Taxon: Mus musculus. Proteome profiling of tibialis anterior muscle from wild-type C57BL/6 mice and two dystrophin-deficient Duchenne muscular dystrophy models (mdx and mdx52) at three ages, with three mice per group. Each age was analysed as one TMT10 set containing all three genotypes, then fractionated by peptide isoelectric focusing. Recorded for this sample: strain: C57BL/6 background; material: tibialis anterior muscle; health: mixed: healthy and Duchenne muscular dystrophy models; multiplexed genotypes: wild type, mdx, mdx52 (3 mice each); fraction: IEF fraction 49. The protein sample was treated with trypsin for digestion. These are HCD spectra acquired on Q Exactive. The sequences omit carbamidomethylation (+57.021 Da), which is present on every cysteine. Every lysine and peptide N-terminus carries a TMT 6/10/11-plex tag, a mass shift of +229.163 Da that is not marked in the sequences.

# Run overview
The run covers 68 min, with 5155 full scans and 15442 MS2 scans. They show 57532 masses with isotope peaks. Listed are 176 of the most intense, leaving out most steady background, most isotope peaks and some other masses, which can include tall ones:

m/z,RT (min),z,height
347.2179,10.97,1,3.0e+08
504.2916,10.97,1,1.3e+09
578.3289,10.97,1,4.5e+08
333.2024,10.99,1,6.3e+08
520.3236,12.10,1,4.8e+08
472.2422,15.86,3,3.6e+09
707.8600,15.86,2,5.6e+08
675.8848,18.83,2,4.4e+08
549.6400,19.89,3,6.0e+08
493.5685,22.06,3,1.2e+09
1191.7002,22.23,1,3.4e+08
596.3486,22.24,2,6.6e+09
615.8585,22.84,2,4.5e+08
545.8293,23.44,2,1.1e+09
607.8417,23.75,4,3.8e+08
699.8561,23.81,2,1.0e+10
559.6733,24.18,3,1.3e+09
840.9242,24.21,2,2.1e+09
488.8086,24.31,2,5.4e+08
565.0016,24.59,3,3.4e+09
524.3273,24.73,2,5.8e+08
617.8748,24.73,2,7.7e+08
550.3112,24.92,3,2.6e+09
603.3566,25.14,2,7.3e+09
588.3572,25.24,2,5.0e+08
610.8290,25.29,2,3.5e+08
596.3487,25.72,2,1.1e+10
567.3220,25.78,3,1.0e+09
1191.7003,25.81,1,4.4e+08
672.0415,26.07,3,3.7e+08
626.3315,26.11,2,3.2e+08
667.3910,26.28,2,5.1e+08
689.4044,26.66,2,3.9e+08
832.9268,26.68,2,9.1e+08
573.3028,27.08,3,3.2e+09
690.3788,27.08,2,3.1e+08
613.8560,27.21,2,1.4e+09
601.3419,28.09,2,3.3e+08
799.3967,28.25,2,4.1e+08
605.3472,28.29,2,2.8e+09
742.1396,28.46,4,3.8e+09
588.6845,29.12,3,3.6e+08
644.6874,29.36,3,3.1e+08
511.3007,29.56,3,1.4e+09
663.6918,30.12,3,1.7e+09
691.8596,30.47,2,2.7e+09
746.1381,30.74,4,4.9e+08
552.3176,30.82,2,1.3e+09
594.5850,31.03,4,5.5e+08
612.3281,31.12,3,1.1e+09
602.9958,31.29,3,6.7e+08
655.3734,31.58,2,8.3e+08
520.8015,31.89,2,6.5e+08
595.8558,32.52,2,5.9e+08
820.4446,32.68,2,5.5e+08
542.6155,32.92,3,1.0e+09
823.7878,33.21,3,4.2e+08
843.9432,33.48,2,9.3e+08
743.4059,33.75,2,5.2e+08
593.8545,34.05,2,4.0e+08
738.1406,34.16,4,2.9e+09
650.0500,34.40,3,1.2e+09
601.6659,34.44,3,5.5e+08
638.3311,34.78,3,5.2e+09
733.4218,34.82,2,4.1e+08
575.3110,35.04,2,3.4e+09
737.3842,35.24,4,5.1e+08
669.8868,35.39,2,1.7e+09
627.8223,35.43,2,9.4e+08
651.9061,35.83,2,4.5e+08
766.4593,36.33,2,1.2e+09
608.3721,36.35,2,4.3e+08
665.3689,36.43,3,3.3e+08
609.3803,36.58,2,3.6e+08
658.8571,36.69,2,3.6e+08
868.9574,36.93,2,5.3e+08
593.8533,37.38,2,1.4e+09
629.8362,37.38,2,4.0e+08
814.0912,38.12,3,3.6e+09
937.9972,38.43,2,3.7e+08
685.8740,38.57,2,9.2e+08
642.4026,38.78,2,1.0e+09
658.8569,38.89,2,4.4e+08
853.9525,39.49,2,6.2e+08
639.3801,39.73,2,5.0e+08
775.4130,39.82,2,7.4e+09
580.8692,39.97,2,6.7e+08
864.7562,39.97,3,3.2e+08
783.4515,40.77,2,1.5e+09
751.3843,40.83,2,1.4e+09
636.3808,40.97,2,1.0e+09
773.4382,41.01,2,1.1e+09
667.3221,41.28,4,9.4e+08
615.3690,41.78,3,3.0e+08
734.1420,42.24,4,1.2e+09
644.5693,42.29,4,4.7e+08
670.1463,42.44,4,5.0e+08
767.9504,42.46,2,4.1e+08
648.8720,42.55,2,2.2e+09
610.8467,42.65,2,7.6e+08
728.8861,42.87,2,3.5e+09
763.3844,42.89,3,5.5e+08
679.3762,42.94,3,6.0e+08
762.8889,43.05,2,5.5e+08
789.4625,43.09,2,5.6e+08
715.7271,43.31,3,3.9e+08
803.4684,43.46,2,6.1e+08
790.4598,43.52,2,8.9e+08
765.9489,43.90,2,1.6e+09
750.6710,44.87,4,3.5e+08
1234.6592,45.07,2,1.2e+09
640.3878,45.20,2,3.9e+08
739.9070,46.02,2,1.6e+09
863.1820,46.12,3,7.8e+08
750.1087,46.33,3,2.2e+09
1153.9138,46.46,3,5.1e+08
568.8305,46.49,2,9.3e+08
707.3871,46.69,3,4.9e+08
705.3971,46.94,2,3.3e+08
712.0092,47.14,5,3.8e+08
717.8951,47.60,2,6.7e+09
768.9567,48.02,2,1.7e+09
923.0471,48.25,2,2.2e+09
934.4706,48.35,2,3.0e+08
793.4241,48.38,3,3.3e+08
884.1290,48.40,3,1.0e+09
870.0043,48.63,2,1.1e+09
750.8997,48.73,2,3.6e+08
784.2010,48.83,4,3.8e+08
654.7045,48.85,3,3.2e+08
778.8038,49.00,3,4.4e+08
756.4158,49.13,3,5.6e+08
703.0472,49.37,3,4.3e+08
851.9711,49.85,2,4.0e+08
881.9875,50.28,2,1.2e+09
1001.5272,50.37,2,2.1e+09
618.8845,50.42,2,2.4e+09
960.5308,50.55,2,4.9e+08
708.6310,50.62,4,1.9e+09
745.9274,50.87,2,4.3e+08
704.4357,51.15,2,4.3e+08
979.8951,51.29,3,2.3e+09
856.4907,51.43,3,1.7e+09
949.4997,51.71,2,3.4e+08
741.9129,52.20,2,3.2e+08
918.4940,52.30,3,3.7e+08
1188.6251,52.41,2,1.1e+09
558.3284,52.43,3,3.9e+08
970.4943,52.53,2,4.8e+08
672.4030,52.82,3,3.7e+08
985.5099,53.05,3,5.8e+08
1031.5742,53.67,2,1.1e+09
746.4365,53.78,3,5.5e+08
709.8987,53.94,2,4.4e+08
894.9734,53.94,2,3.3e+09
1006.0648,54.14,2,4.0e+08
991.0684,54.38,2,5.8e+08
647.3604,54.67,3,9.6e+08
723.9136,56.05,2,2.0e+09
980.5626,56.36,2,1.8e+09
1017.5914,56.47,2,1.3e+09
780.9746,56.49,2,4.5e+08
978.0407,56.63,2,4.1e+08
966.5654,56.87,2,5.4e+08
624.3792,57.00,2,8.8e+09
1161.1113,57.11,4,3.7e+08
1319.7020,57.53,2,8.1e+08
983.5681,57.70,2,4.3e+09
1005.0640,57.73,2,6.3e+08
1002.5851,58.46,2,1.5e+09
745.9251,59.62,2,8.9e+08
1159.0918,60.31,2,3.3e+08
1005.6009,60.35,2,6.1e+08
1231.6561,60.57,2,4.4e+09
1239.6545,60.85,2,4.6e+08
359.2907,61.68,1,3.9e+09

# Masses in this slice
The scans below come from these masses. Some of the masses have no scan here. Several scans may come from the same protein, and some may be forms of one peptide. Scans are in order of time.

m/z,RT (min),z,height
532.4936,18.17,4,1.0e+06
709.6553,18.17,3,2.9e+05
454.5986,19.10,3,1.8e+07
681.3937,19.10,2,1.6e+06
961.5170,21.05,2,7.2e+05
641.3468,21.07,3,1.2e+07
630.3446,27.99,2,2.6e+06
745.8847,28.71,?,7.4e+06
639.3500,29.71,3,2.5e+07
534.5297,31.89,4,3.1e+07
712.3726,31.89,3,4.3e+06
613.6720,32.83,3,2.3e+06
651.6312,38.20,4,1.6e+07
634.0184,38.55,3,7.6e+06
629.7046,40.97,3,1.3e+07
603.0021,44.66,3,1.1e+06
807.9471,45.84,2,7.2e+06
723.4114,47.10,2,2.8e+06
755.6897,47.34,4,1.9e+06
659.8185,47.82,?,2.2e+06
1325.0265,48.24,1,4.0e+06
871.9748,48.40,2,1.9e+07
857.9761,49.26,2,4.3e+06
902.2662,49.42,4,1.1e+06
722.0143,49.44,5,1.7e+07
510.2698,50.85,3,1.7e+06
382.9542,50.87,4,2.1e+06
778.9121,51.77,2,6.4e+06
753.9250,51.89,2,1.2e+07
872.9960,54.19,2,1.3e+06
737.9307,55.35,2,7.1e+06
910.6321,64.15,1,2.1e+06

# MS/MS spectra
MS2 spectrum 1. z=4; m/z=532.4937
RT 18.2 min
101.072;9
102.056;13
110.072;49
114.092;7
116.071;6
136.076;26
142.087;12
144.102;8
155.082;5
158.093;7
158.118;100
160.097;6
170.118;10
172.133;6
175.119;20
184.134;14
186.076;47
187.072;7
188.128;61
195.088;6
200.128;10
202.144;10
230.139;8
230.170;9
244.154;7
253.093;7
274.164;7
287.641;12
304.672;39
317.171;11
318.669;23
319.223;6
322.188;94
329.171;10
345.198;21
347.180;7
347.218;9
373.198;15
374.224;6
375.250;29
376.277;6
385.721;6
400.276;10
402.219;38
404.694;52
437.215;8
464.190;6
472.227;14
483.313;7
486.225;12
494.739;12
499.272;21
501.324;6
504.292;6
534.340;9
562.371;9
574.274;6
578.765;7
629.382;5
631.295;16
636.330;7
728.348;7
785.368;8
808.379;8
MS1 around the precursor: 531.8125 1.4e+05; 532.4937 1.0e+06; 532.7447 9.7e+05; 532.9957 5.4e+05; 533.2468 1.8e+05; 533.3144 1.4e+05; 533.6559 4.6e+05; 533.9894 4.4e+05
Assignments:
| m/z | ion |
|---|---|
| 175.12 | y1 +R |
| 322.19 | y2 +F |
| 437.22 | y3 +D |
| 574.27 | y4 +H |
| 287.64 | y4 2+ |
| 631.30 | y5 +G |
| 728.35 | y6 +P |
| 785.37 | y7 +G |
| 345.20 | b1 +D |
| 402.22 | b2 +G |
| 499.27 | b3 +P |
| 636.33 | b4 +H |
| 318.67 | b4 2+ |
| 347.18 | b5 2+ +G |
| 808.38 | b6 +D |
| 404.69 | b6 2+ |
| 486.23 | b7 2+ +Y |
| 578.77 | b9 2+ +QG |
| 158.09 | y1-NH3 |
| 374.22 | a2 |
| 155.08 | int(GP) |
| 187.07 | int(GE) |
| 195.09 | int(HG) |
| 253.09 | int(HD) |
| 101.07 | imm Q |
| 102.06 | imm E |
| 110.07 | imm H |
| 136.08 | imm Y |
| 230.17 | tag ion |
Peptide candidates:
- DGPHGDYQGGEGPGHDFR (99%)
Protein: RNA binding motif protein 6 (Rbm6, S4R1W5)

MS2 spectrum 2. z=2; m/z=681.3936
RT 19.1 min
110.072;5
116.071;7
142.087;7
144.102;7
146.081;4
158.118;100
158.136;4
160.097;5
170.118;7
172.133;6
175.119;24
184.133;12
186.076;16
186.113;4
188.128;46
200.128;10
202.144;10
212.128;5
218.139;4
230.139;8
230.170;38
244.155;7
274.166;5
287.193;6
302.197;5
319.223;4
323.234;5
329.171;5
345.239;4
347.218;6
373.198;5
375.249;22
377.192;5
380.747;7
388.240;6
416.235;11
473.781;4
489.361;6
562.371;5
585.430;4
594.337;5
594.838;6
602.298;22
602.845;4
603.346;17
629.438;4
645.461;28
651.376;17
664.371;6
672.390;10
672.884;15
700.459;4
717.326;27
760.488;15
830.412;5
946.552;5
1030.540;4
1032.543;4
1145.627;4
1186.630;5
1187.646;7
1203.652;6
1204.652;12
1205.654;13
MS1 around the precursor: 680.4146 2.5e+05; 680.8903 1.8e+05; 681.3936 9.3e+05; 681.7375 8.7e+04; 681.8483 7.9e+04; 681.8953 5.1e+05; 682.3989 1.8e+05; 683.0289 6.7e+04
Assignments:
| m/z | ion |
|---|---|
| 175.12 | y1 +R |
| 645.46 | y3 +LK |
| 760.49 | y4 +D |
| 380.75 | y4 2+ |
| 946.55 | y6 +AD |
| 473.78 | y6 2+ |
| 287.19 | b1 +G |
| 416.24 | b2 +E |
| 602.30 | b4 +AD |
| 717.33 | b5 +D |
| 830.41 | b6 +L |
| 594.34 | b7 2+ +K |
| 388.24 | a2 |
| 672.39 | p-H2O 2+ |
| 672.88 | p-NH3 2+ |
| 230.17 | tag ion |
| 594.84 | b7 2+ 13C |
Peptide candidates:
- GEADDLKR (99%)
Protein: Nidogen-2 (Nid2, O88322)

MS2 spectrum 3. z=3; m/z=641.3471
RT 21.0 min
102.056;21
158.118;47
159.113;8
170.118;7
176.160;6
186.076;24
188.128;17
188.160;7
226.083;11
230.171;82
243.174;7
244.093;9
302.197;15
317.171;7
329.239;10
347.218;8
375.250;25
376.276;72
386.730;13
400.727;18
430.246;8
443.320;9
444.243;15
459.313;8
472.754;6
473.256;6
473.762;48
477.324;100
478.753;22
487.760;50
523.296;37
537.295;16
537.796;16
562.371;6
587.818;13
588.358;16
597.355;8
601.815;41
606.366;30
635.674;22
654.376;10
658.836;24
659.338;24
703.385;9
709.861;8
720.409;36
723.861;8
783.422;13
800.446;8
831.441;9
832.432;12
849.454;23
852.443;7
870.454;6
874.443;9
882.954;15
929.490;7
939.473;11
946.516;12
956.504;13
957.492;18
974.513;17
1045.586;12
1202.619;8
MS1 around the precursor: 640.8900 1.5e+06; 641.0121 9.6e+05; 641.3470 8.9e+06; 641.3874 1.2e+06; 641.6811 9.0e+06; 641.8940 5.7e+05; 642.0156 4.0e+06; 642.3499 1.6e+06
Assignments:
| m/z | ion |
|---|---|
| 376.28 | y1 +K |
| 477.32 | y2 +T |
| 606.37 | y3 +E |
| 720.41 | y4 +N |
| 849.45 | y5 +E |
| 329.24 | b1 +V |
| 243.17 | b2 2+ +R |
| 800.45 | b5 +EGE |
| 400.73 | b5 2+ |
| 444.24 | b6 2+ +S |
| 974.51 | b7 +S |
| 487.76 | b7 2+ |
| 537.30 | b8 2+ +V |
| 1202.62 | b9 +E |
| 601.82 | b9 2+ |
| 658.84 | b10 2+ +N |
| 459.31 | y2-H2O |
| 588.36 | y3-H2O |
| 703.39 | y4-NH3 |
| 831.44 | y5-H2O |
| 832.43 | y5-NH3 |
| 597.36 | b3-NH3 |
| 654.38 | b4-NH3 |
| 783.42 | b5-NH3 |
| 870.45 | b6-NH3 |
| 956.50 | b7-H2O |
| 957.49 | b7-NH3 |
| 478.75 | b7-H2O 2+ |
| 946.52 | a7 |
| 635.67 | p-NH3 3+ |
| 226.08 | int(EN-H2O) |
| 244.09 | int(EN) |
| 102.06 | imm E |
| 230.17 | tag ion |
| 537.80 | b8 2+ 13C |
| 659.34 | b10 2+ 13C |
Peptide candidates:
- VREGESSVENETK (99%)
Protein: Caveolae-associated protein 2 (Cavin2, Q63918)

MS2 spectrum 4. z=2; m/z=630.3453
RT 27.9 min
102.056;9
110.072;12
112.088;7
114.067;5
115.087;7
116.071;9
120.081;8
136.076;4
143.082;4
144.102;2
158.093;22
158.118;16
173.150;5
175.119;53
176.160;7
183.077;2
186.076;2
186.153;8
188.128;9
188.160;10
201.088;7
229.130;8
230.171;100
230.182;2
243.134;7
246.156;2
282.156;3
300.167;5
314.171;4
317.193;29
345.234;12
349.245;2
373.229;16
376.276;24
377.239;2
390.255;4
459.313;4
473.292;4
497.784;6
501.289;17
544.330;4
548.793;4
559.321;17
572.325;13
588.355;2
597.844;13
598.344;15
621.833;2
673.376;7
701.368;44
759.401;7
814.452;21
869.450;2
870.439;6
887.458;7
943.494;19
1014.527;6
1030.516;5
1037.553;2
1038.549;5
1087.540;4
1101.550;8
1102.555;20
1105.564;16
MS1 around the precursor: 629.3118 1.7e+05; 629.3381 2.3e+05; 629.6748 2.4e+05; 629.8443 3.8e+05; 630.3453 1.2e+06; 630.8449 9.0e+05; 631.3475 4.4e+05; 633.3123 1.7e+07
Assignments:
| m/z | ion |
|---|---|
| 175.12 | y1 +R |
| 246.16 | y2 +A |
| 317.19 | y3 +A |
| 559.32 | y5 +LE |
| 759.40 | y7 +AE |
| 501.29 | b3 +EAA |
| 572.33 | b4 +A |
| 701.37 | b5 +E |
| 814.45 | b6 +L |
| 943.49 | b7 +E |
| 1014.53 | b8 +A |
| 158.09 | y1-NH3 |
| 229.13 | y2-NH3 |
| 300.17 | y3-NH3 |
| 473.29 | a3 |
| 544.33 | a4 |
| 673.38 | a5 |
| 621.83 | p-NH3 2+ |
| 314.17 | int(AEL) |
| 102.06 | imm E |
| 112.09 | imm R-NH3 |
| 230.17 | tag ion |
Peptide candidates:
- EAAAELEAAR (99%)
Protein: Ankyrin repeat domain-containing protein 24 (Ankrd24, Q80VM7)

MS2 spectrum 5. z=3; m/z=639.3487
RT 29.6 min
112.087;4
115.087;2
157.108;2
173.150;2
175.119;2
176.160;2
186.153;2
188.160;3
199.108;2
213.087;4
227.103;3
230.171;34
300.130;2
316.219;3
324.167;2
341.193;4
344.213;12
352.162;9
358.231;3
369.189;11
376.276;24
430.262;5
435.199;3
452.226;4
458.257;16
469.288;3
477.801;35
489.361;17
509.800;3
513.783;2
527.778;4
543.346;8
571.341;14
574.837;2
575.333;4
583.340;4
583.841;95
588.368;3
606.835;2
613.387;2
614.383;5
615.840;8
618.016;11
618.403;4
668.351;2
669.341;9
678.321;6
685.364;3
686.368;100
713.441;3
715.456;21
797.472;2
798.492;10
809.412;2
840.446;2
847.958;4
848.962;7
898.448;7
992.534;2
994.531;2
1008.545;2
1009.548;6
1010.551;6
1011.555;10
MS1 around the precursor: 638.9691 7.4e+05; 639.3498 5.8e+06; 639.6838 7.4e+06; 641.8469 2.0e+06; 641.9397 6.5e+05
Assignments:
| m/z | ion |
|---|---|
| 376.28 | y1 +K |
| 489.36 | y2 +I |
| 618.40 | y3 +E |
| 715.46 | y4 +P |
| 358.23 | y4 2+ |
| 509.80 | y6 2+ +RM(ox) |
| 615.84 | y8 2+ +PD |
| 344.21 | b1 +N |
| 458.26 | b2 +N |
| 571.34 | b3 +L |
| 686.37 | b4 +D |
| 898.45 | b6 +PD |
| 527.78 | b7 2+ +R |
| 798.49 | y5-CH4SO |
| 477.80 | y6-CH4SO 2+ |
| 583.84 | y8-CH4SO 2+ |
| 606.84 | y8-H2O 2+ |
| 668.35 | b4-H2O |
| 669.34 | b4-NH3 |
| 316.22 | a1 |
| 430.26 | a2 |
| 543.35 | a3 |
| 618.02 | p-CH4SO 3+ |
| 199.11 | int(PE-CO) |
| 213.09 | int(DP) |
| 227.10 | int(PE) |
| 369.19 | int(PDR) |
| 112.09 | imm R-NH3 |
| 230.17 | tag ion |
Peptide candidates:
- NNLDPDRM(ox)PEIK (99%)
Protein: Ecto-ADP-ribosyltransferase 3 (Art3, Q8R2G4)

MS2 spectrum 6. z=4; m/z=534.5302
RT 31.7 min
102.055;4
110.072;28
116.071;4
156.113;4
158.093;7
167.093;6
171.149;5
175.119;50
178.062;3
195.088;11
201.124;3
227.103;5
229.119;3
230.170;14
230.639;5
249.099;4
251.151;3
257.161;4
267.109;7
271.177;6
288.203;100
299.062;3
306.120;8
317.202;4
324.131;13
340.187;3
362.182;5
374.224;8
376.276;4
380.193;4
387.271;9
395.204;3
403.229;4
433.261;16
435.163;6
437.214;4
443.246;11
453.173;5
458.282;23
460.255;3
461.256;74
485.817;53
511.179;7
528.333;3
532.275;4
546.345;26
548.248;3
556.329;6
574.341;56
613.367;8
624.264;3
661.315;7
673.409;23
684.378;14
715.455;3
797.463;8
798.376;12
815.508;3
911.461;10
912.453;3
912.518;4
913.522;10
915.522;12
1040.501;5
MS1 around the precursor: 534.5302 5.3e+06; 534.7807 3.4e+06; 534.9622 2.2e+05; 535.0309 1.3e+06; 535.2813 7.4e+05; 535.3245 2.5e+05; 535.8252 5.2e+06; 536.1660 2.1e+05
Assignments:
| m/z | ion |
|---|---|
| 175.12 | y1 +R |
| 288.20 | y2 +I |
| 403.23 | y3 +D |
| 532.28 | y4 +E |
| 661.32 | y5 +E |
| 798.38 | y6 +H |
| 911.46 | y7 +L |
| 1040.50 | y8 +E |
| 317.20 | b1 +S |
| 374.22 | b2 +G |
| 461.26 | b3 +S |
| 574.34 | b4 +I |
| 673.41 | b5 +V |
| 158.09 | y1-NH3 |
| 271.18 | y2-NH3 |
| 443.25 | b3-H2O |
| 556.33 | b4-H2O |
| 433.26 | a3 |
| 546.35 | a4 |
| 167.09 | int(GH-CO) |
| 195.09 | int(GH) |
| 201.12 | int(SI) |
| 229.12 | int(VE) |
| 249.10 | int(HE-H2O) |
| 251.15 | int(LH) |
| 267.11 | int(HE) |
| 306.12 | int(EGH-H2O) |
| 324.13 | int(EGH) |
| 362.18 | int(HEL-H2O) |
| 380.19 | int(HEL) |
| 437.21 | int(GHEL) |
| 453.17 | int(EGHE) |
| 511.18 | int(HEED) |
| 102.06 | imm E |
| 110.07 | imm H |
| 230.17 | tag ion |
Peptide candidates:
- SGSIVVEGHELHEEDIR (99%)
Protein: Isoleucine--tRNA ligase, cytoplasmic (Iars1, Q8BU30)

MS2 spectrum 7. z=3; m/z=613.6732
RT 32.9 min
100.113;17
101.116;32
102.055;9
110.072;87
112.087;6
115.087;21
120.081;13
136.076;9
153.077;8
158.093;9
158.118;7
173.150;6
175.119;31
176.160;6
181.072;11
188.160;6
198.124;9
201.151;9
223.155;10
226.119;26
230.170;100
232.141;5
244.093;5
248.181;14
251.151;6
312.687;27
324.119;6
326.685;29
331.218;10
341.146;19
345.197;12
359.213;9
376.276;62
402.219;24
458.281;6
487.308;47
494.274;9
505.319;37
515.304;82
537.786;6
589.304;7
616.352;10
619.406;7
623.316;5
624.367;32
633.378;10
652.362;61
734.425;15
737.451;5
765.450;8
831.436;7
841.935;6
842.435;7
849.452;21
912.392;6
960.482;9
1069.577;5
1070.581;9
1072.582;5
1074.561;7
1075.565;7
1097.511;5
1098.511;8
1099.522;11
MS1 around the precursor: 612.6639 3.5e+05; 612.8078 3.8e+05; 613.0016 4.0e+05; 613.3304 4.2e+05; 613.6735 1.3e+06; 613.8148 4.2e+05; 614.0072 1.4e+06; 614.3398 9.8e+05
Assignments:
| m/z | ion |
|---|---|
| 376.28 | y1 +K |
| 505.32 | y2 +E |
| 633.38 | y3 +Q |
| 734.43 | y4 +T |
| 849.45 | y5 +D |
| 1074.56 | y7 +PQ |
| 537.79 | y7 2+ |
| 345.20 | b1 +N(deam) |
| 402.22 | b2 +G |
| 515.30 | b3 +L |
| 652.36 | b4 +H |
| 326.69 | b4 2+ |
| 765.45 | b5 +L |
| 616.35 | y3-NH3 |
| 831.44 | y5-H2O |
| 960.48 | y6-NH3 |
| 487.31 | a3 |
| 624.37 | a4 |
| 737.45 | a5 |
| 198.12 | int(PQ-CO) |
| 223.16 | int(LH-CO) |
| 226.12 | int(PQ) |
| 244.09 | int(QD) |
| 251.15 | int(LH) |
| 341.15 | int(PQD) |
| 102.06 | imm E |
| 110.07 | imm H |
| 230.17 | tag ion |
| 1075.57 | y7 13C |
Peptide candidates:
- N(deam)GLHLPQDTQEK (99%)
Protein: Thimet oligopeptidase (Thop1, Q8C1A5)

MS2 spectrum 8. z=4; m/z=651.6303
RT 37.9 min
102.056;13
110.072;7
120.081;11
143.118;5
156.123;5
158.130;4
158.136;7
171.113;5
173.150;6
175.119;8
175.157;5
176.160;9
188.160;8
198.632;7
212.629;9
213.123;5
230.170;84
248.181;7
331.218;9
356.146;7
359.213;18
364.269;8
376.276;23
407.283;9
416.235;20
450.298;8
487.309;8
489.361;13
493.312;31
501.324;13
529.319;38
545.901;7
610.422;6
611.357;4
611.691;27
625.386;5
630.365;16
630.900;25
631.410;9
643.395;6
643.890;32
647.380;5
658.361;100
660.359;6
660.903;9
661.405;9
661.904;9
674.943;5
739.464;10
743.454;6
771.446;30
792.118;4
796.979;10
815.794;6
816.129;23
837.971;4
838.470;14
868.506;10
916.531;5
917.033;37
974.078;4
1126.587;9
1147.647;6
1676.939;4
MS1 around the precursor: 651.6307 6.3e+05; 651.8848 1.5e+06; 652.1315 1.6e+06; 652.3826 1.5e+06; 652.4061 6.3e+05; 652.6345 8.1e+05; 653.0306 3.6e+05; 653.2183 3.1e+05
Assignments:
| m/z | ion |
|---|---|
| 376.28 | y1 +K |
| 545.90 | y3 2+ +KK |
| 364.27 | y3 3+ |
| 610.42 | y4 2+ +E |
| 407.28 | y4 3+ |
| 674.94 | y5 2+ +E |
| 450.30 | y5 3+ |
| 739.46 | y6 2+ +E |
| 493.31 | y6 3+ |
| 796.98 | y7 2+ +D |
| 917.03 | y9 2+ +PE(me) |
| 611.69 | y9 3+ |
| 359.21 | b1 +E |
| 416.24 | b2 +G |
| 529.32 | b3 +L |
| 658.36 | b4 +E |
| 771.45 | b5 +L |
| 868.51 | b6 +P |
| 1126.59 | b8 +E(me)D |
| 331.22 | a1 |
| 501.32 | a3 |
| 630.37 | a4 |
| 743.45 | a5 |
| 143.12 | int(GL-CO) |
| 171.11 | int(GL) |
| 356.15 | int(PE(me)D) |
| 487.31 | int(EK) |
| 102.06 | imm E |
| 230.17 | tag ion |
Peptide candidates:
- EGLELPE(me)DEEEKKK (85%)
Protein: Heat shock protein HSP 90-beta (Hsp90ab1, P11499) (or a close relative)

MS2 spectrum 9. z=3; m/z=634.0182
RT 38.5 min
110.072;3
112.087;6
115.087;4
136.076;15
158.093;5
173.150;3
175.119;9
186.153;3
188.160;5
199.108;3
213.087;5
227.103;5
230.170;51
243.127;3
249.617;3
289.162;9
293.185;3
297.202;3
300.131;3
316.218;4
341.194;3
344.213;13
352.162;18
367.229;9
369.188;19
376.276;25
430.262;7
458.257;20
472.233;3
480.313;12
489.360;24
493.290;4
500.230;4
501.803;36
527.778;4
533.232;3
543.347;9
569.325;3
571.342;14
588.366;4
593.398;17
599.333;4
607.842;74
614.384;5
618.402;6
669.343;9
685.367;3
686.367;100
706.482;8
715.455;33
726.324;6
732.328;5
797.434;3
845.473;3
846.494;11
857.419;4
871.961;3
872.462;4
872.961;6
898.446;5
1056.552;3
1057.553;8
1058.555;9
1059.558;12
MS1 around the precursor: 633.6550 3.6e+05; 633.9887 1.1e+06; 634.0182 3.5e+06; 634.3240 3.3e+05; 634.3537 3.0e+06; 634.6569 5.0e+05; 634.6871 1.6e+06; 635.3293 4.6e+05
Against scan 5, the neutral mass is about 15.99 Da lighter. The peaks in common include scan 5's b3, b4, b6, b7 2+, y1, y2, y3 and y4. Moved by the same mass, divided by the ion's charge: that scan's y6 2+ to 501.80, y8 2+ to 607.84.
Assignments:
| m/z | ion |
|---|---|
| 376.28 | y1 +K |
| 489.36 | y2 +I |
| 618.40 | y3 +E |
| 715.46 | y4 +P |
| 846.49 | y5 +M |
| 501.80 | y6 2+ +R |
| 607.84 | y8 2+ +PD |
| 344.21 | b1 +N |
| 458.26 | b2 +N |
| 571.34 | b3 +L |
| 686.37 | b4 +D |
| 898.45 | b6 +PD |
| 527.78 | b7 2+ +R |
| 493.29 | y6-NH3 2+ |
| 599.33 | y8-NH3 2+ |
| 669.34 | b4-NH3 |
| 316.22 | a1 |
| 430.26 | a2 |
| 543.35 | a3 |
| 199.11 | int(PE-CO) |
| 213.09 | int(DP) |
| 227.10 | int(PE) |
| 369.19 | int(PDR) |
| 500.23 | int(PDRM) |
| 726.32 | int(PDRMPE) |
| 112.09 | imm R-NH3 |
| 230.17 | tag ion |
Peptide candidates:
- NNLDPDRMPEIK (99%)
Protein: Ecto-ADP-ribosyltransferase 3 (Art3, Q8R2G4)

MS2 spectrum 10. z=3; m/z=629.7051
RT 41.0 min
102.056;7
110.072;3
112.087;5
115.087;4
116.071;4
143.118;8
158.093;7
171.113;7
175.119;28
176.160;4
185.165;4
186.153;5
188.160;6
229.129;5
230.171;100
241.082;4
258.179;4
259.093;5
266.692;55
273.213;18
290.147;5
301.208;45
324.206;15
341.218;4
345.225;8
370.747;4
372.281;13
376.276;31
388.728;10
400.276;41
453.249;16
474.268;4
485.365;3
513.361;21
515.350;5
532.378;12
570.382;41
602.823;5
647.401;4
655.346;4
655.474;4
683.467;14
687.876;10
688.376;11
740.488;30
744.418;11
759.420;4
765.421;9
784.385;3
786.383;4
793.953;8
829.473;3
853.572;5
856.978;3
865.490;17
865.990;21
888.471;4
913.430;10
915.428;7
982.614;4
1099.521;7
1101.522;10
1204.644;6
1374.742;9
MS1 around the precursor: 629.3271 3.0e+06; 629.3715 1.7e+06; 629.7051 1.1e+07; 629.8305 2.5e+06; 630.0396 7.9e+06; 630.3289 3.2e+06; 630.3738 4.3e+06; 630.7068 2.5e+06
Assignments:
| m/z | ion |
|---|---|
| 376.28 | y1 +K |
| 532.38 | y2 +R |
| 266.69 | y2 2+ |
| 647.40 | y3 +D |
| 324.21 | y3 2+ |
| 388.73 | y4 2+ +E |
| 453.25 | y5 2+ +E |
| 1204.64 | y8 +GIE |
| 602.82 | y8 2+ |
| 1374.74 | y10 +GI |
| 687.88 | y10 2+ |
| 744.42 | y11 2+ +I |
| 793.95 | y12 2+ +V |
| 301.21 | b1 +A |
| 400.28 | b2 +V |
| 513.36 | b3 +I |
| 570.38 | b4 +G |
| 683.47 | b5 +I |
| 740.49 | b6 +G |
| 853.57 | b7 +I |
| 982.61 | b8 +E |
| 515.35 | y2-NH3 |
| 258.18 | y2-NH3 2+ |
| 759.42 | y4-NH3 |
| 888.47 | y5-NH3 |
| 273.21 | a1 |
| 372.28 | a2 |
| 485.37 | a3 |
| 655.47 | a5 |
| 143.12 | int(IG-CO) |
| 171.11 | int(IG) |
| 241.08 | int(EE-H2O) |
| 259.09 | int(EE) |
| 341.22 | int(IGIG) |
| 102.06 | imm E |
| 112.09 | imm R-NH3 |
| 230.17 | tag ion |
| 688.38 | y10 2+ 13C |
Peptide candidates:
- AVIGIGIEEEDRK (99%)
Protein: Pre-mRNA-processing factor 6 (Prpf6, Q91YR7)

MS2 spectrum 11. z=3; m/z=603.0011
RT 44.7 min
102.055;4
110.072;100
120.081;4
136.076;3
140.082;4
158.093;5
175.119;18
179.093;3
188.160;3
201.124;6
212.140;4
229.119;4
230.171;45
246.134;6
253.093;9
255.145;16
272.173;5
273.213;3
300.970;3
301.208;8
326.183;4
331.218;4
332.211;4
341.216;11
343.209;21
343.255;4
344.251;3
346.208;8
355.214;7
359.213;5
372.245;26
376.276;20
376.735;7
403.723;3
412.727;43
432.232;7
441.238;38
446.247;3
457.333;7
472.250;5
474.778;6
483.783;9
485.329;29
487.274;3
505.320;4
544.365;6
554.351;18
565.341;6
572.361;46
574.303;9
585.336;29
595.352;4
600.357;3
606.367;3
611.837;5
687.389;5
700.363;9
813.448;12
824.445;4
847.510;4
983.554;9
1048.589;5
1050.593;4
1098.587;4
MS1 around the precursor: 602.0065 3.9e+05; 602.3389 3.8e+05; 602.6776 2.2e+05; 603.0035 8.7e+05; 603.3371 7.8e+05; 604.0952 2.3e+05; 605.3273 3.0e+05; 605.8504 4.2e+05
Assignments:
| m/z | ion |
|---|---|
| 175.12 | y1 +R |
| 272.17 | y2 +P |
| 343.21 | y3 +A |
| 472.25 | y4 +E |
| 585.34 | y5 +L |
| 700.36 | y6 +N(deam) |
| 813.45 | y7 +L |
| 983.55 | y9 +GI |
| 1098.59 | y10 +D |
| 301.21 | b1 +A |
| 372.25 | b2 +A |
| 485.33 | b3 +L |
| 572.36 | b4 +S |
| 355.21 | b5 2+ +H |
| 824.45 | b6 +D |
| 412.73 | b6 2+ |
| 441.24 | b7 2+ +G |
| 611.84 | b10 2+ +ILN(deam) |
| 158.09 | y1-NH3 |
| 255.15 | y2-NH3 |
| 326.18 | y3-NH3 |
| 554.35 | b4-H2O |
| 346.21 | b5-H2O 2+ |
| 403.72 | b6-H2O 2+ |
| 432.23 | b7-H2O 2+ |
| 273.21 | a1 |
| 344.25 | a2 |
| 457.33 | a3 |
| 544.37 | a4 |
| 201.12 | int(LS) |
| 229.12 | int(LN(deam)) |
| 253.09 | int(HD) |
| 102.06 | imm E |
| 110.07 | imm H |
| 230.17 | tag ion |
Peptide candidates:
- AALSHDGILN(deam)LEAPR (99%)
Protein: Heat shock protein beta-2 (Hspb2, Q99PR8)

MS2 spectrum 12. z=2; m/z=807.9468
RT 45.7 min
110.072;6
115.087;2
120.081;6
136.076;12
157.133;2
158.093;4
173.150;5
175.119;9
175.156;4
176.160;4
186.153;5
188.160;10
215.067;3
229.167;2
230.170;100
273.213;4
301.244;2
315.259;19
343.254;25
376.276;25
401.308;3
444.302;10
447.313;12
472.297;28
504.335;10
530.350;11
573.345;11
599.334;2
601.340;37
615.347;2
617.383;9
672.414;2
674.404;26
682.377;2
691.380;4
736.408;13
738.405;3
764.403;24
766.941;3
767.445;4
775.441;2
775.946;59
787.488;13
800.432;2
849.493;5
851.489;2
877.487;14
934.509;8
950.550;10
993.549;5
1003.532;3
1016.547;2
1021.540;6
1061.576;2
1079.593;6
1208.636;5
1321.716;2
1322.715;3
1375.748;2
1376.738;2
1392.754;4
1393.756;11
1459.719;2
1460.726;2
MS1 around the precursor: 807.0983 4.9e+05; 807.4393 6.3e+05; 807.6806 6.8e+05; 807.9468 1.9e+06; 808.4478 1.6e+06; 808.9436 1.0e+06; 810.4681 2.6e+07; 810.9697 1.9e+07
Assignments:
| m/z | ion |
|---|---|
| 376.28 | y1 +K |
| 447.31 | y2 +A |
| 738.41 | y5 +GSM(ox) |
| 851.49 | y6 +L |
| 343.25 | b1 +L |
| 472.30 | b2 +E |
| 601.34 | b3 +E |
| 764.40 | b4 +Y |
| 877.49 | b5 +L |
| 934.51 | b6 +G |
| 1021.54 | b7 +S |
| 530.35 | y3-CH4SO |
| 617.38 | y4-CH4SO |
| 674.40 | y5-CH4SO |
| 787.49 | y6-CH4SO |
| 950.55 | y7-CH4SO |
| 1079.59 | y8-CH4SO |
| 1208.64 | y9-CH4SO |
| 1003.53 | b7-H2O |
| 315.26 | a1 |
| 444.30 | a2 |
| 573.35 | a3 |
| 736.41 | a4 |
| 849.49 | a5 |
| 993.55 | a7 |
| 775.95 | p-CH4SO 2+ |
| 136.08 | imm Y |
| 230.17 | tag ion |
Peptide candidates:
- LEEYLGSM(ox)AK (99%)
Protein: Exocyst complex component 7 (Exoc7, O35250)

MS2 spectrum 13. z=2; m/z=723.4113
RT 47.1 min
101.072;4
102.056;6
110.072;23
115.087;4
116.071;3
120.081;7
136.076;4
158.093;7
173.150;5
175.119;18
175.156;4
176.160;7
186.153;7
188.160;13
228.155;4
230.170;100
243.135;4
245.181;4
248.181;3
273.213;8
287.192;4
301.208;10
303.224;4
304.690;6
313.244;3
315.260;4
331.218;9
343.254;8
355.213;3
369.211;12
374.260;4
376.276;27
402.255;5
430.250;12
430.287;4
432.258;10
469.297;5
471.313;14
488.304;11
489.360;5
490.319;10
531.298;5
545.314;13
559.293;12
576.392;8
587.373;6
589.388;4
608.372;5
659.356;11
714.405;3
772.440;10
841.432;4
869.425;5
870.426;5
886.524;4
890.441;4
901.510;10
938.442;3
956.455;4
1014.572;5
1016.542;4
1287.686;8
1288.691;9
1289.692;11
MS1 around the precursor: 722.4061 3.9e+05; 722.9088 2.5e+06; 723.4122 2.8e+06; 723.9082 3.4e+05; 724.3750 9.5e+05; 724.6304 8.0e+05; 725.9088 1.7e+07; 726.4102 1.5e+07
Assignments:
| m/z | ion |
|---|---|
| 175.12 | y1 +R |
| 432.26 | y4 +VSA |
| 901.51 | y8 |
| 1016.54 | y9 +D |
| 331.22 | b1 +T |
| 430.29 | b2 +V |
| 545.31 | b3 +D |
| 659.36 | b4 +N |
| 772.44 | b5 +L |
| 1014.57 | b7 +LE |
| 158.09 | y1-NH3 |
| 303.22 | a1 |
| 714.41 | p-H2O 2+ |
| 102.06 | imm E |
| 230.17 | tag ion |
Peptide candidates:
- TVDNLLEVSAR (99%)
Protein: Heat shock protein beta-2 (Hspb2, Q99PR8)

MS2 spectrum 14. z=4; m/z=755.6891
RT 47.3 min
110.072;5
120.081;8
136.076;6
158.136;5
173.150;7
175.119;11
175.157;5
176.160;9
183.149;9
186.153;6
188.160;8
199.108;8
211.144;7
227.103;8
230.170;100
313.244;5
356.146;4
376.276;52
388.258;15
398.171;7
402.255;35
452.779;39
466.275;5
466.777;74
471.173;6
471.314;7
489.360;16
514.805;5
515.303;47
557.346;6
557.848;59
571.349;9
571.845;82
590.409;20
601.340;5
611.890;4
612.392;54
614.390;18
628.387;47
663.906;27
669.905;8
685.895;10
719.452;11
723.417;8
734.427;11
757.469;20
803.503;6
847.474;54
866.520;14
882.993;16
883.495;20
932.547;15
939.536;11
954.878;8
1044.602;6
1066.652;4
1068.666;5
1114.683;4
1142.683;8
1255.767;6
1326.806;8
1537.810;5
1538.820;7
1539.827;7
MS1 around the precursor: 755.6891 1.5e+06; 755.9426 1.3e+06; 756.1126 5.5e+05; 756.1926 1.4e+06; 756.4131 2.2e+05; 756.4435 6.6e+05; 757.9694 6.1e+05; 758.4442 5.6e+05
Assignments:
| m/z | ion |
|---|---|
| 376.28 | y1 +K |
| 489.36 | y2 +L |
| 590.41 | y3 +T |
| 719.45 | y4 +E |
| 866.52 | y5 +F |
| 612.39 | y6 2+ +K |
| 669.91 | y7 2+ +N(deam) |
| 734.43 | y8 2+ +E |
| 847.47 | y10 2+ +PE |
| 882.99 | y11 2+ +A |
| 939.54 | y12 2+ +L |
| 1044.60 | y14 2+ +PL |
| 803.50 | b3 +SKE |
| 402.26 | b3 2+ |
| 932.55 | b4 +E |
| 466.78 | b4 2+ |
| 515.30 | b5 2+ +P |
| 1142.68 | b6 +L |
| 571.85 | b6 2+ |
| 1255.77 | b7 +L |
| 628.39 | b7 2+ |
| 1326.81 | b8 +A |
| 663.91 | b8 2+ |
| 1114.68 | a6 |
| 183.15 | int(PL-CO) |
| 199.11 | int(EP-CO) |
| 211.14 | int(PL) |
| 227.10 | int(EP) |
| 356.15 | int(EEP) |
| 471.17 | int(PEEN(deam)) |
| 120.08 | imm F |
| 230.17 | tag ion |
| 883.50 | y11 2+ 13C |
Peptide candidates:
- SKEEPLLAPEEN(deam)KFETLK (99%)
Protein: Protein phosphatase 1 regulatory subunit 3A (Ppp1r3a, Q99MR9)

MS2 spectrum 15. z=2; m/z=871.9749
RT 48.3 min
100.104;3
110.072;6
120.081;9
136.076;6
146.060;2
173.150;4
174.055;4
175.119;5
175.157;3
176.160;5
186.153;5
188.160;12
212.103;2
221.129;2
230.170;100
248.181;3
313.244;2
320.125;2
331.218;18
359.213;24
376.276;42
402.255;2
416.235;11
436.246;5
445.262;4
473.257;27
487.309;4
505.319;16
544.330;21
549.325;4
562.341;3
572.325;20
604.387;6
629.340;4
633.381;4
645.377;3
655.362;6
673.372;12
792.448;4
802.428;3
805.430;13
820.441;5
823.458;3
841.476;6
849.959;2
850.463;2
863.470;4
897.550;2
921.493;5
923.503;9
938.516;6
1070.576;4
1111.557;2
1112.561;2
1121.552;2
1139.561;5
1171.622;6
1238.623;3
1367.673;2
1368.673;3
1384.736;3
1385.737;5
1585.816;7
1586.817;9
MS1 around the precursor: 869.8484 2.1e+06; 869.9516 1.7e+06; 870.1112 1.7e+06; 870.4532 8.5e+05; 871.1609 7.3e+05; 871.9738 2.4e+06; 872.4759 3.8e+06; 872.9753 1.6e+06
Assignments:
| m/z | ion |
|---|---|
| 376.28 | y1 +K |
| 505.32 | y2 +E |
| 604.39 | y3 +V |
| 923.50 | y5 +TW(diox) |
| 1070.58 | y6 +F |
| 1171.62 | y7 +T |
| 1384.74 | y10 +GGV |
| 359.21 | b1 +E |
| 416.24 | b2 +G |
| 473.26 | b3 +G |
| 572.33 | b4 +V |
| 673.37 | b5 +T |
| 820.44 | b6 +F |
| 921.49 | b7 +T |
| 1139.56 | b8 +W(diox) |
| 1238.62 | b9 +V |
| 1367.67 | b10 +E |
| 487.31 | y2-H2O |
| 805.43 | y4-NH3 |
| 655.36 | b5-H2O |
| 802.43 | b6-H2O |
| 1121.55 | b8-H2O |
| 331.22 | a1 |
| 445.26 | a3 |
| 544.33 | a4 |
| 645.38 | a5 |
| 792.45 | a6 |
| 1111.56 | a8 |
| 320.13 | int(TW(diox)) |
| 120.08 | imm F |
| 230.17 | tag ion |
| 1112.56 | a8 13C |
| 1368.67 | b10 13C |
| 1385.74 | y10 13C |
Peptide candidates:
- EGGVTFTW(diox)VEK (90%)
Protein: Signal transducer and activator of transcription 3 (Stat3, P42227)

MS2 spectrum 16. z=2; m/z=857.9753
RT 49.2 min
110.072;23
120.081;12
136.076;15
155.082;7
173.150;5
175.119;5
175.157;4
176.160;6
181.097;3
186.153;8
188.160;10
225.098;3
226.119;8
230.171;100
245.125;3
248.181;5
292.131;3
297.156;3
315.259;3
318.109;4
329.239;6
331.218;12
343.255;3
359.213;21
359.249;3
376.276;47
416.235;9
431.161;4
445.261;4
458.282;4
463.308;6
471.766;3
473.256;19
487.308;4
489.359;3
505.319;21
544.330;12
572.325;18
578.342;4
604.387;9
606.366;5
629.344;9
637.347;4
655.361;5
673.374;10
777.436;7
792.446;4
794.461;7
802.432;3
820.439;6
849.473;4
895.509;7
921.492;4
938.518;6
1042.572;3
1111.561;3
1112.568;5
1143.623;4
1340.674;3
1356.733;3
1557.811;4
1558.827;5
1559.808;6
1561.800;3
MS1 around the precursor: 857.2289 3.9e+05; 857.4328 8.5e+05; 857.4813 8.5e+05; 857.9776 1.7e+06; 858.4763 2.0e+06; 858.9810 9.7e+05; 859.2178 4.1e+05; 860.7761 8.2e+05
Compared with scan 15, this peptide measures about 28.00 Da lighter. The peaks in common include that scan's b3, b4, b5, b6, b7, y1, y2 and y3. Shifted by that mass: that scan's b8 to 1111.56, y5 to 895.51, y6 to 1042.57, y7 to 1143.62, y10 to 1356.73.
Assignments:
| m/z | ion |
|---|---|
| 376.28 | y1 +K |
| 505.32 | y2 +E |
| 604.39 | y3 +V |
| 794.46 | y4 +W(kyn) |
| 895.51 | y5 +T |
| 1042.57 | y6 +F |
| 1143.62 | y7 +T |
| 1356.73 | y10 +GGV |
| 359.21 | b1 +E |
| 416.24 | b2 +G |
| 473.26 | b3 +G |
| 572.33 | b4 +V |
| 673.37 | b5 +T |
| 820.44 | b6 +F |
| 921.49 | b7 +T |
| 1111.56 | b8 +W(kyn) |
| 359.25 | y1-NH3 |
| 487.31 | y2-H2O |
| 777.44 | y4-NH3 |
| 655.36 | b5-H2O |
| 802.43 | b6-H2O |
| 331.22 | a1 |
| 445.26 | a3 |
| 544.33 | a4 |
| 792.45 | a6 |
| 292.13 | int(TW(kyn)) |
| 120.08 | imm F |
| 230.17 | tag ion |
Peptide candidates:
- EGGVTFTW(kyn)VEK (90%)
Protein: Signal transducer and activator of transcription 3 (Stat3, P42227)

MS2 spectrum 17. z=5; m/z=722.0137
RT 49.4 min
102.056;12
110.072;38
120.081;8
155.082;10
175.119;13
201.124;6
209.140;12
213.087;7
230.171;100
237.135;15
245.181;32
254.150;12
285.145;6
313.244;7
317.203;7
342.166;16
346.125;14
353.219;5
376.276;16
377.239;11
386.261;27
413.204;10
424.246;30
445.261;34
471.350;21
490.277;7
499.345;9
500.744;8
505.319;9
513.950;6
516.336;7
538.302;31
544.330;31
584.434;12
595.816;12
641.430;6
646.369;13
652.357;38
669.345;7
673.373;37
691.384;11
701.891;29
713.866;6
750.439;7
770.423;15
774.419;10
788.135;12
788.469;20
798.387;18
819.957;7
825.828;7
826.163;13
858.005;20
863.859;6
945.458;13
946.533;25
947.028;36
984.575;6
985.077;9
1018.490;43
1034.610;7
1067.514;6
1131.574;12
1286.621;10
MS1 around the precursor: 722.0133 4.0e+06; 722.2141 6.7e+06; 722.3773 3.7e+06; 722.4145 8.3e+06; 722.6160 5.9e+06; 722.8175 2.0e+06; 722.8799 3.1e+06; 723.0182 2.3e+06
Assignments:
| m/z | ion |
|---|---|
| 376.28 | y1 +K |
| 505.32 | y2 +E |
| 691.38 | y4 +GE |
| 424.25 | y5 2+ +R |
| 538.30 | y7 2+ +ID |
| 595.82 | y8 2+ +D |
| 652.36 | y9 2+ +I |
| 701.89 | y10 2+ +V |
| 770.42 | y11 2+ +H |
| 513.95 | y11 3+ |
| 819.96 | y12 2+ +V |
| 946.53 | y15 2+ +PGV |
| 750.44 | y16 3+ +K |
| 788.14 | y17 3+ +L |
| 825.83 | y18 3+ +I |
| 317.20 | b1 +S |
| 445.26 | b2 +Q |
| 544.33 | b3 +V |
| 673.37 | b4 +E |
| 774.42 | b5 +T |
| 1018.49 | b7 +ED |
| 1131.57 | b8 +L |
| 858.01 | b11 2+ +ILK |
| 984.58 | b14 2+ +PGV |
| 516.34 | a3 |
| 155.08 | int(PG) |
| 209.14 | int(VH-CO) |
| 237.14 | int(VH) |
| 254.15 | int(PGV) |
| 346.13 | int(TED) |
| 353.22 | int(PGVV) |
| 471.35 | int(LK) |
| 490.28 | int(PGVVH) |
| 584.43 | int(ILK) |
| 102.06 | imm E |
| 110.07 | imm H |
| 230.17 | tag ion |
| 788.47 | y17 3+ 13C |
| 826.16 | y18 3+ 13C |
| 947.03 | y15 2+ 13C |
| 985.08 | b14 2+ 13C |
Peptide candidates:
- SQVETEDLILKPGVVHVIDIDRGEEK (99%)
Protein: Aquaporin-4 (Aqp4, P55088)

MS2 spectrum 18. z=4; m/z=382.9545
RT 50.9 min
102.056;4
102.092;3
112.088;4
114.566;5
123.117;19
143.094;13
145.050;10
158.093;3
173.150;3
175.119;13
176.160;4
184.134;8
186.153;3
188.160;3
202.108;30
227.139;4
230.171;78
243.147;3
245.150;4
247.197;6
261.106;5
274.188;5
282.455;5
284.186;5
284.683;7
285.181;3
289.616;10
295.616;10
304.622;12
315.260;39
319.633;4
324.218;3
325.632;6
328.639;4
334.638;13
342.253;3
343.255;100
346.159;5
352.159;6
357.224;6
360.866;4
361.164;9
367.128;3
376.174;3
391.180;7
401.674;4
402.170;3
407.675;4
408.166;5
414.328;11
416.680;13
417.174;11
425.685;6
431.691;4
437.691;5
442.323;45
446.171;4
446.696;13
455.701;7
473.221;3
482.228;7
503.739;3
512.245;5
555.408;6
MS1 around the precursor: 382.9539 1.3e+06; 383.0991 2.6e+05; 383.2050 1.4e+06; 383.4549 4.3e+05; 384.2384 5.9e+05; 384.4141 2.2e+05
Assignments:
| m/z | ion |
|---|---|
| 175.12 | y1 +R |
| 274.19 | y2 +V |
| 343.26 | b1 +L |
| 442.32 | b2 +V |
| 555.41 | b3 +L |
| 158.09 | y1-NH3 |
| 357.22 | y3-CH4SO |
| 315.26 | a1 |
| 414.33 | a2 |
| 102.06 | imm E |
| 112.09 | imm R-NH3 |
| 230.17 | tag ion |
Peptide candidates:
- LVLELSGEM(ox)VR, carrying a calcium ion in place of two protons (+37.947 Da) at an undetermined site (90%)
Protein: NADH dehydrogenase [ubiquinone] iron-sulfur protein 2, mitochondrial (Ndufs2, Q91WD5)

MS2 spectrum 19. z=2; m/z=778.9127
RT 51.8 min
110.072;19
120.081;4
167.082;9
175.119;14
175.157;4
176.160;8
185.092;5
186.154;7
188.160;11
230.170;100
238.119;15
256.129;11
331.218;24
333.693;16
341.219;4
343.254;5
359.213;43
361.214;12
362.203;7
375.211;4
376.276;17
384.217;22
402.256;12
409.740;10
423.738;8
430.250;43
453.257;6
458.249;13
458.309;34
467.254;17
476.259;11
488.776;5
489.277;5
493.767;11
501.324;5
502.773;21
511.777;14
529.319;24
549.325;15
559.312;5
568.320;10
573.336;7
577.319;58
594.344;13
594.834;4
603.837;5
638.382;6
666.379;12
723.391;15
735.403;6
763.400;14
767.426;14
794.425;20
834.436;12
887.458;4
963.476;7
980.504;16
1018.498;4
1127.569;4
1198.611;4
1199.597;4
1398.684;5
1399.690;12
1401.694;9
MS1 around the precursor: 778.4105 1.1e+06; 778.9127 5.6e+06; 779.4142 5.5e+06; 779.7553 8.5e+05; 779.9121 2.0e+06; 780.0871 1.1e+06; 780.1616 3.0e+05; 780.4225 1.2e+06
Assignments:
| m/z | ion |
|---|---|
| 376.28 | y1 +K |
| 594.34 | y2 +W(diox) |
| 723.39 | y3 +E |
| 794.43 | y4 +A |
| 980.50 | y5 +W |
| 1127.57 | y6 +F |
| 1198.61 | y7 +A |
| 359.21 | b1 +E |
| 430.25 | b2 +A |
| 577.32 | b3 +F |
| 763.40 | b4 +W |
| 834.44 | b5 +A |
| 963.48 | b6 +E |
| 559.31 | b3-H2O |
| 331.22 | a1 |
| 402.26 | a2 |
| 549.33 | a3 |
| 735.40 | a4 |
| 120.08 | imm F |
| 230.17 | tag ion |
Peptide candidates:
- EAFWAEW(diox)K (90%)
Protein: Telethonin (Tcap, O70548)

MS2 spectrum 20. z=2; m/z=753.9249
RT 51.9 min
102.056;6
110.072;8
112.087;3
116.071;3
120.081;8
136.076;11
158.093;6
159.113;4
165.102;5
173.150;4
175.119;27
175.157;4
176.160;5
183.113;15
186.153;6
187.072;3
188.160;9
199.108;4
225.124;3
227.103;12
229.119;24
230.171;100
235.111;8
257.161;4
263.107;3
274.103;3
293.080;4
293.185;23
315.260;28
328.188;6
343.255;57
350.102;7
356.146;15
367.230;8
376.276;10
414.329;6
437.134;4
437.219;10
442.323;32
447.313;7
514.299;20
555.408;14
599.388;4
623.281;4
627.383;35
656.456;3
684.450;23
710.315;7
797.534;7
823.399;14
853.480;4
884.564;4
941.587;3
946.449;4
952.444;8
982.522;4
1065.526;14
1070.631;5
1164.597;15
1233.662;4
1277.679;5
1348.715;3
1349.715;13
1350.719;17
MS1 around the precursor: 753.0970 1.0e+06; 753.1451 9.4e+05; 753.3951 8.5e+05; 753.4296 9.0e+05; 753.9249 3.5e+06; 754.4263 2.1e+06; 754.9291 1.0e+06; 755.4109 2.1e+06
Compared with scan 18, this peptide measures about 21.95 Da lighter. The peaks in common include that scan's b1, b2, b3 and y1.
Assignments:
| m/z | ion |
|---|---|
| 175.12 | y1 +R |
| 437.22 | y3 +M(diox)V |
| 623.28 | y5 +GE |
| 710.32 | y6 +S |
| 823.40 | y7 +L |
| 952.44 | y8 +E |
| 1065.53 | y9 +L |
| 1164.60 | y10 +V |
| 343.26 | b1 +L |
| 442.32 | b2 +V |
| 555.41 | b3 +L |
| 684.45 | b4 +E |
| 797.53 | b5 +L |
| 884.56 | b6 +S |
| 941.59 | b7 +G |
| 1070.63 | b8 +E |
| 1233.66 | b9 +M(diox) |
| 158.09 | y1-NH3 |
| 257.16 | y2-NH3 |
| 315.26 | a1 |
| 414.33 | a2 |
| 656.46 | a4 |
| 274.10 | int(SGE) |
| 350.10 | int(GEM(diox)) |
| 437.13 | int(SGEM(diox)) |
| 102.06 | imm E |
| 112.09 | imm R-NH3 |
| 230.17 | tag ion |
Peptide candidates:
- LVLELSGEM(diox)VR (90%)
Protein: NADH dehydrogenase [ubiquinone] iron-sulfur protein 2, mitochondrial (Ndufs2, Q91WD5)

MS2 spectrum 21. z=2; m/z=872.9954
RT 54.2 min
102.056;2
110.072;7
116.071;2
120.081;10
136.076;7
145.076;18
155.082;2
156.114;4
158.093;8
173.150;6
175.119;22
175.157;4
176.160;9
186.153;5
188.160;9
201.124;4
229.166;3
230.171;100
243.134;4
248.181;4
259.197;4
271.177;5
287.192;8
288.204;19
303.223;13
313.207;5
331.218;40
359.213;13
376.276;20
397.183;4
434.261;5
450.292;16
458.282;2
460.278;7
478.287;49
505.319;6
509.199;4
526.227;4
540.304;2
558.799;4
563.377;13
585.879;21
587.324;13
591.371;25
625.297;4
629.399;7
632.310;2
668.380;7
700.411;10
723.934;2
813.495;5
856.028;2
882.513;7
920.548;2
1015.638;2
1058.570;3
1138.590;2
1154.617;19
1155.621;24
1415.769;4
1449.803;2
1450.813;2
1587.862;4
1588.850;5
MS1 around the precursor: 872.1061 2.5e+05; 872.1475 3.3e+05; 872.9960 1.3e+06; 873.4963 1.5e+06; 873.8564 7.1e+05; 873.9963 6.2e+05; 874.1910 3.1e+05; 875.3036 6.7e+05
Assignments:
| m/z | ion |
|---|---|
| 175.12 | y1 +R |
| 288.20 | y2 +L |
| 629.40 | y5 +VLE |
| 1154.62 | y11 |
| 331.22 | b1 +T |
| 478.29 | b2 +F |
| 591.37 | b3 +L |
| 158.09 | y1-NH3 |
| 271.18 | y2-NH3 |
| 460.28 | b2-H2O |
| 303.22 | a1 |
| 450.29 | a2 |
| 563.38 | a3 |
| 397.18 | int(PGAGN) |
| 526.23 | int(PGAGNE) |
| 102.06 | imm E |
| 120.08 | imm F |
| 230.17 | tag ion |
| 1155.62 | y11 13C |
Peptide candidates:
- TFLPGAGNEVLELR (90%)
Protein: DENN domain-containing protein 2B (Dennd2b, Q924W7)

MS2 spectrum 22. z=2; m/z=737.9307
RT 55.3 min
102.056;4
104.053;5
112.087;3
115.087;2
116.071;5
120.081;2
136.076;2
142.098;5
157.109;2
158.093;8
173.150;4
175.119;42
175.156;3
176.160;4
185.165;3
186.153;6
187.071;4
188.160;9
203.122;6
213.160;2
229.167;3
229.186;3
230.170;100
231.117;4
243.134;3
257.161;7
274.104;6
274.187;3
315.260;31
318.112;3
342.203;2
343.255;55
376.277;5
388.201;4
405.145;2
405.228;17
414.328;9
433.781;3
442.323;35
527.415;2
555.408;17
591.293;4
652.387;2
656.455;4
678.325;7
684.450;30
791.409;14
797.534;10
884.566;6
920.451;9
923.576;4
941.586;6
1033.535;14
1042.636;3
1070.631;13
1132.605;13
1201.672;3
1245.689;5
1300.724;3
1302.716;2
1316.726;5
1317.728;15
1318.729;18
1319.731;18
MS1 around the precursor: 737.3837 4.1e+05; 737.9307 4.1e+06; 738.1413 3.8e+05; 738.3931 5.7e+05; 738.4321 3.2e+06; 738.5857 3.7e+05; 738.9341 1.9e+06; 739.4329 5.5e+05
Relative to scan 20, the neutral mass is about 31.99 Da lighter. Recurring here: scan 20's b2, b3, b4, b5, b6, b7, b8 and y1. Moved by the same mass: that scan's b9 to 1201.67, y3 to 405.23, y5 to 591.29, y6 to 678.33, y7 to 791.41.
Assignments:
| m/z | ion |
|---|---|
| 175.12 | y1 +R |
| 274.19 | y2 +V |
| 405.23 | y3 +M |
| 591.29 | y5 +GE |
| 678.33 | y6 +S |
| 791.41 | y7 +L |
| 920.45 | y8 +E |
| 1033.54 | y9 +L |
| 1132.61 | y10 +V |
| 343.26 | b1 +L |
| 442.32 | b2 +V |
| 555.41 | b3 +L |
| 684.45 | b4 +E |
| 797.53 | b5 +L |
| 884.57 | b6 +S |
| 941.59 | b7 +G |
| 1070.63 | b8 +E |
| 1201.67 | b9 +M |
| 157.11 | y1-H2O |
| 158.09 | y1-NH3 |
| 257.16 | y2-NH3 |
| 388.20 | y3-NH3 |
| 923.58 | b7-H2O |
| 315.26 | a1 |
| 414.33 | a2 |
| 527.42 | a3 |
| 656.46 | a4 |
| 1042.64 | a8 |
| 185.17 | int(VL-CO) |
| 187.07 | int(GE) |
| 203.12 | int(MV-CO) |
| 213.16 | int(VL) |
| 231.12 | int(MV) |
| 243.13 | int(LE) |
| 274.10 | int(SGE) |
| 318.11 | int(GEM) |
| 342.20 | int(VLE) |
| 405.15 | int(SGEM) |
| 102.06 | imm E |
| 104.05 | imm M |
| 112.09 | imm R-NH3 |
| 230.17 | tag ion |
Peptide candidates:
- LVLELSGEMVR (99%)
Protein: NADH dehydrogenase [ubiquinone] iron-sulfur protein 2, mitochondrial (Ndufs2, Q91WD5)

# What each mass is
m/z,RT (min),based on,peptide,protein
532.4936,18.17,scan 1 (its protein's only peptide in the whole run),DGPHGDYQGGEGPGHDFR,Rbm6 (rests on one peptide)
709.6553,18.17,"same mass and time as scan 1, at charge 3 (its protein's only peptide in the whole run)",DGPHGDYQGGEGPGHDFR,Rbm6 (rests on one peptide)
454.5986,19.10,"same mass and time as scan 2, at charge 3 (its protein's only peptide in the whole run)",GEADDLKR,Nid2 (rests on one peptide)
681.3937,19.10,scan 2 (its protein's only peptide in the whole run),GEADDLKR,Nid2 (rests on one peptide)
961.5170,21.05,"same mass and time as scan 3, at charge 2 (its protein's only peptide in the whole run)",VREGESSVENETK,Cavin2 (rests on one peptide)
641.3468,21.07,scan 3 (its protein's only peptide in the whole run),VREGESSVENETK,Cavin2 (rests on one peptide)
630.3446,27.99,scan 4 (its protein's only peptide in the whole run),EAAAELEAAR,Ankrd24 (rests on one peptide)
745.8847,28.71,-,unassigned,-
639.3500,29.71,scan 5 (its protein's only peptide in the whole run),NNLDPDRM(ox)PEIK,Art3 (rests on one peptide)
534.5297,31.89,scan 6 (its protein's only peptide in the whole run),SGSIVVEGHELHEEDIR,Iars1 (rests on one peptide)
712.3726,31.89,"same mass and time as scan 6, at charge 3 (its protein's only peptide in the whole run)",SGSIVVEGHELHEEDIR,Iars1 (rests on one peptide)
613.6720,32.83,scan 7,N(deam)GLHLPQDTQEK,Thop1
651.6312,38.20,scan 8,EGLELPE(me)DEEEKKK,Hsp90ab1 (or a close relative)
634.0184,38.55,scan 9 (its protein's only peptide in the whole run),NNLDPDRMPEIK,Art3 (rests on one peptide)
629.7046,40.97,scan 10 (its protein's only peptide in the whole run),AVIGIGIEEEDRK,Prpf6 (rests on one peptide)
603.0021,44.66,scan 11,AALSHDGILN(deam)LEAPR,Hspb2
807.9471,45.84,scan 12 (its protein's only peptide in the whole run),LEEYLGSM(ox)AK,Exoc7 (rests on one peptide)
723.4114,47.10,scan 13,TVDNLLEVSAR,Hspb2
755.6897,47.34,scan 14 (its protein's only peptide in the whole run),SKEEPLLAPEEN(deam)KFETLK,Ppp1r3a (rests on one peptide)
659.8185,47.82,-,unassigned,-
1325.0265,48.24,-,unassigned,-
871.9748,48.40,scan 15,EGGVTFTW(diox)VEK,Stat3
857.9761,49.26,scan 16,EGGVTFTW(kyn)VEK,Stat3
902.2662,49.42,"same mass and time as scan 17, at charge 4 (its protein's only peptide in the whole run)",SQVETEDLILKPGVVHVIDIDRGEEK,Aqp4 (rests on one peptide)
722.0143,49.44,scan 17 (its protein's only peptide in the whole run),SQVETEDLILKPGVVHVIDIDRGEEK,Aqp4 (rests on one peptide)
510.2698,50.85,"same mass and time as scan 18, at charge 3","LVLELSGEM(ox)VR, carrying a calcium ion in place of two protons (+37.947 Da) at an undetermined site",Ndufs2
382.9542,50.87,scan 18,LVLELSGEM(ox)VR with a calcium ion in place of two protons (+37.947 Da) (unlocalised),Ndufs2
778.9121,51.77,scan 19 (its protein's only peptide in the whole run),EAFWAEW(diox)K,Tcap (rests on one peptide)
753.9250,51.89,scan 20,LVLELSGEM(diox)VR,Ndufs2
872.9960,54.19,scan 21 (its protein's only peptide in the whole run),TFLPGAGNEVLELR,Dennd2b (rests on one peptide)
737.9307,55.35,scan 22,LVLELSGEMVR,Ndufs2
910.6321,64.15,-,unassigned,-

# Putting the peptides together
- Scans 11 and 13: 2 peptides of Heat shock protein beta-2 (Hspb2, Q99PR8). These scans cover residues 92-102 and 134-148 of its 182 residues.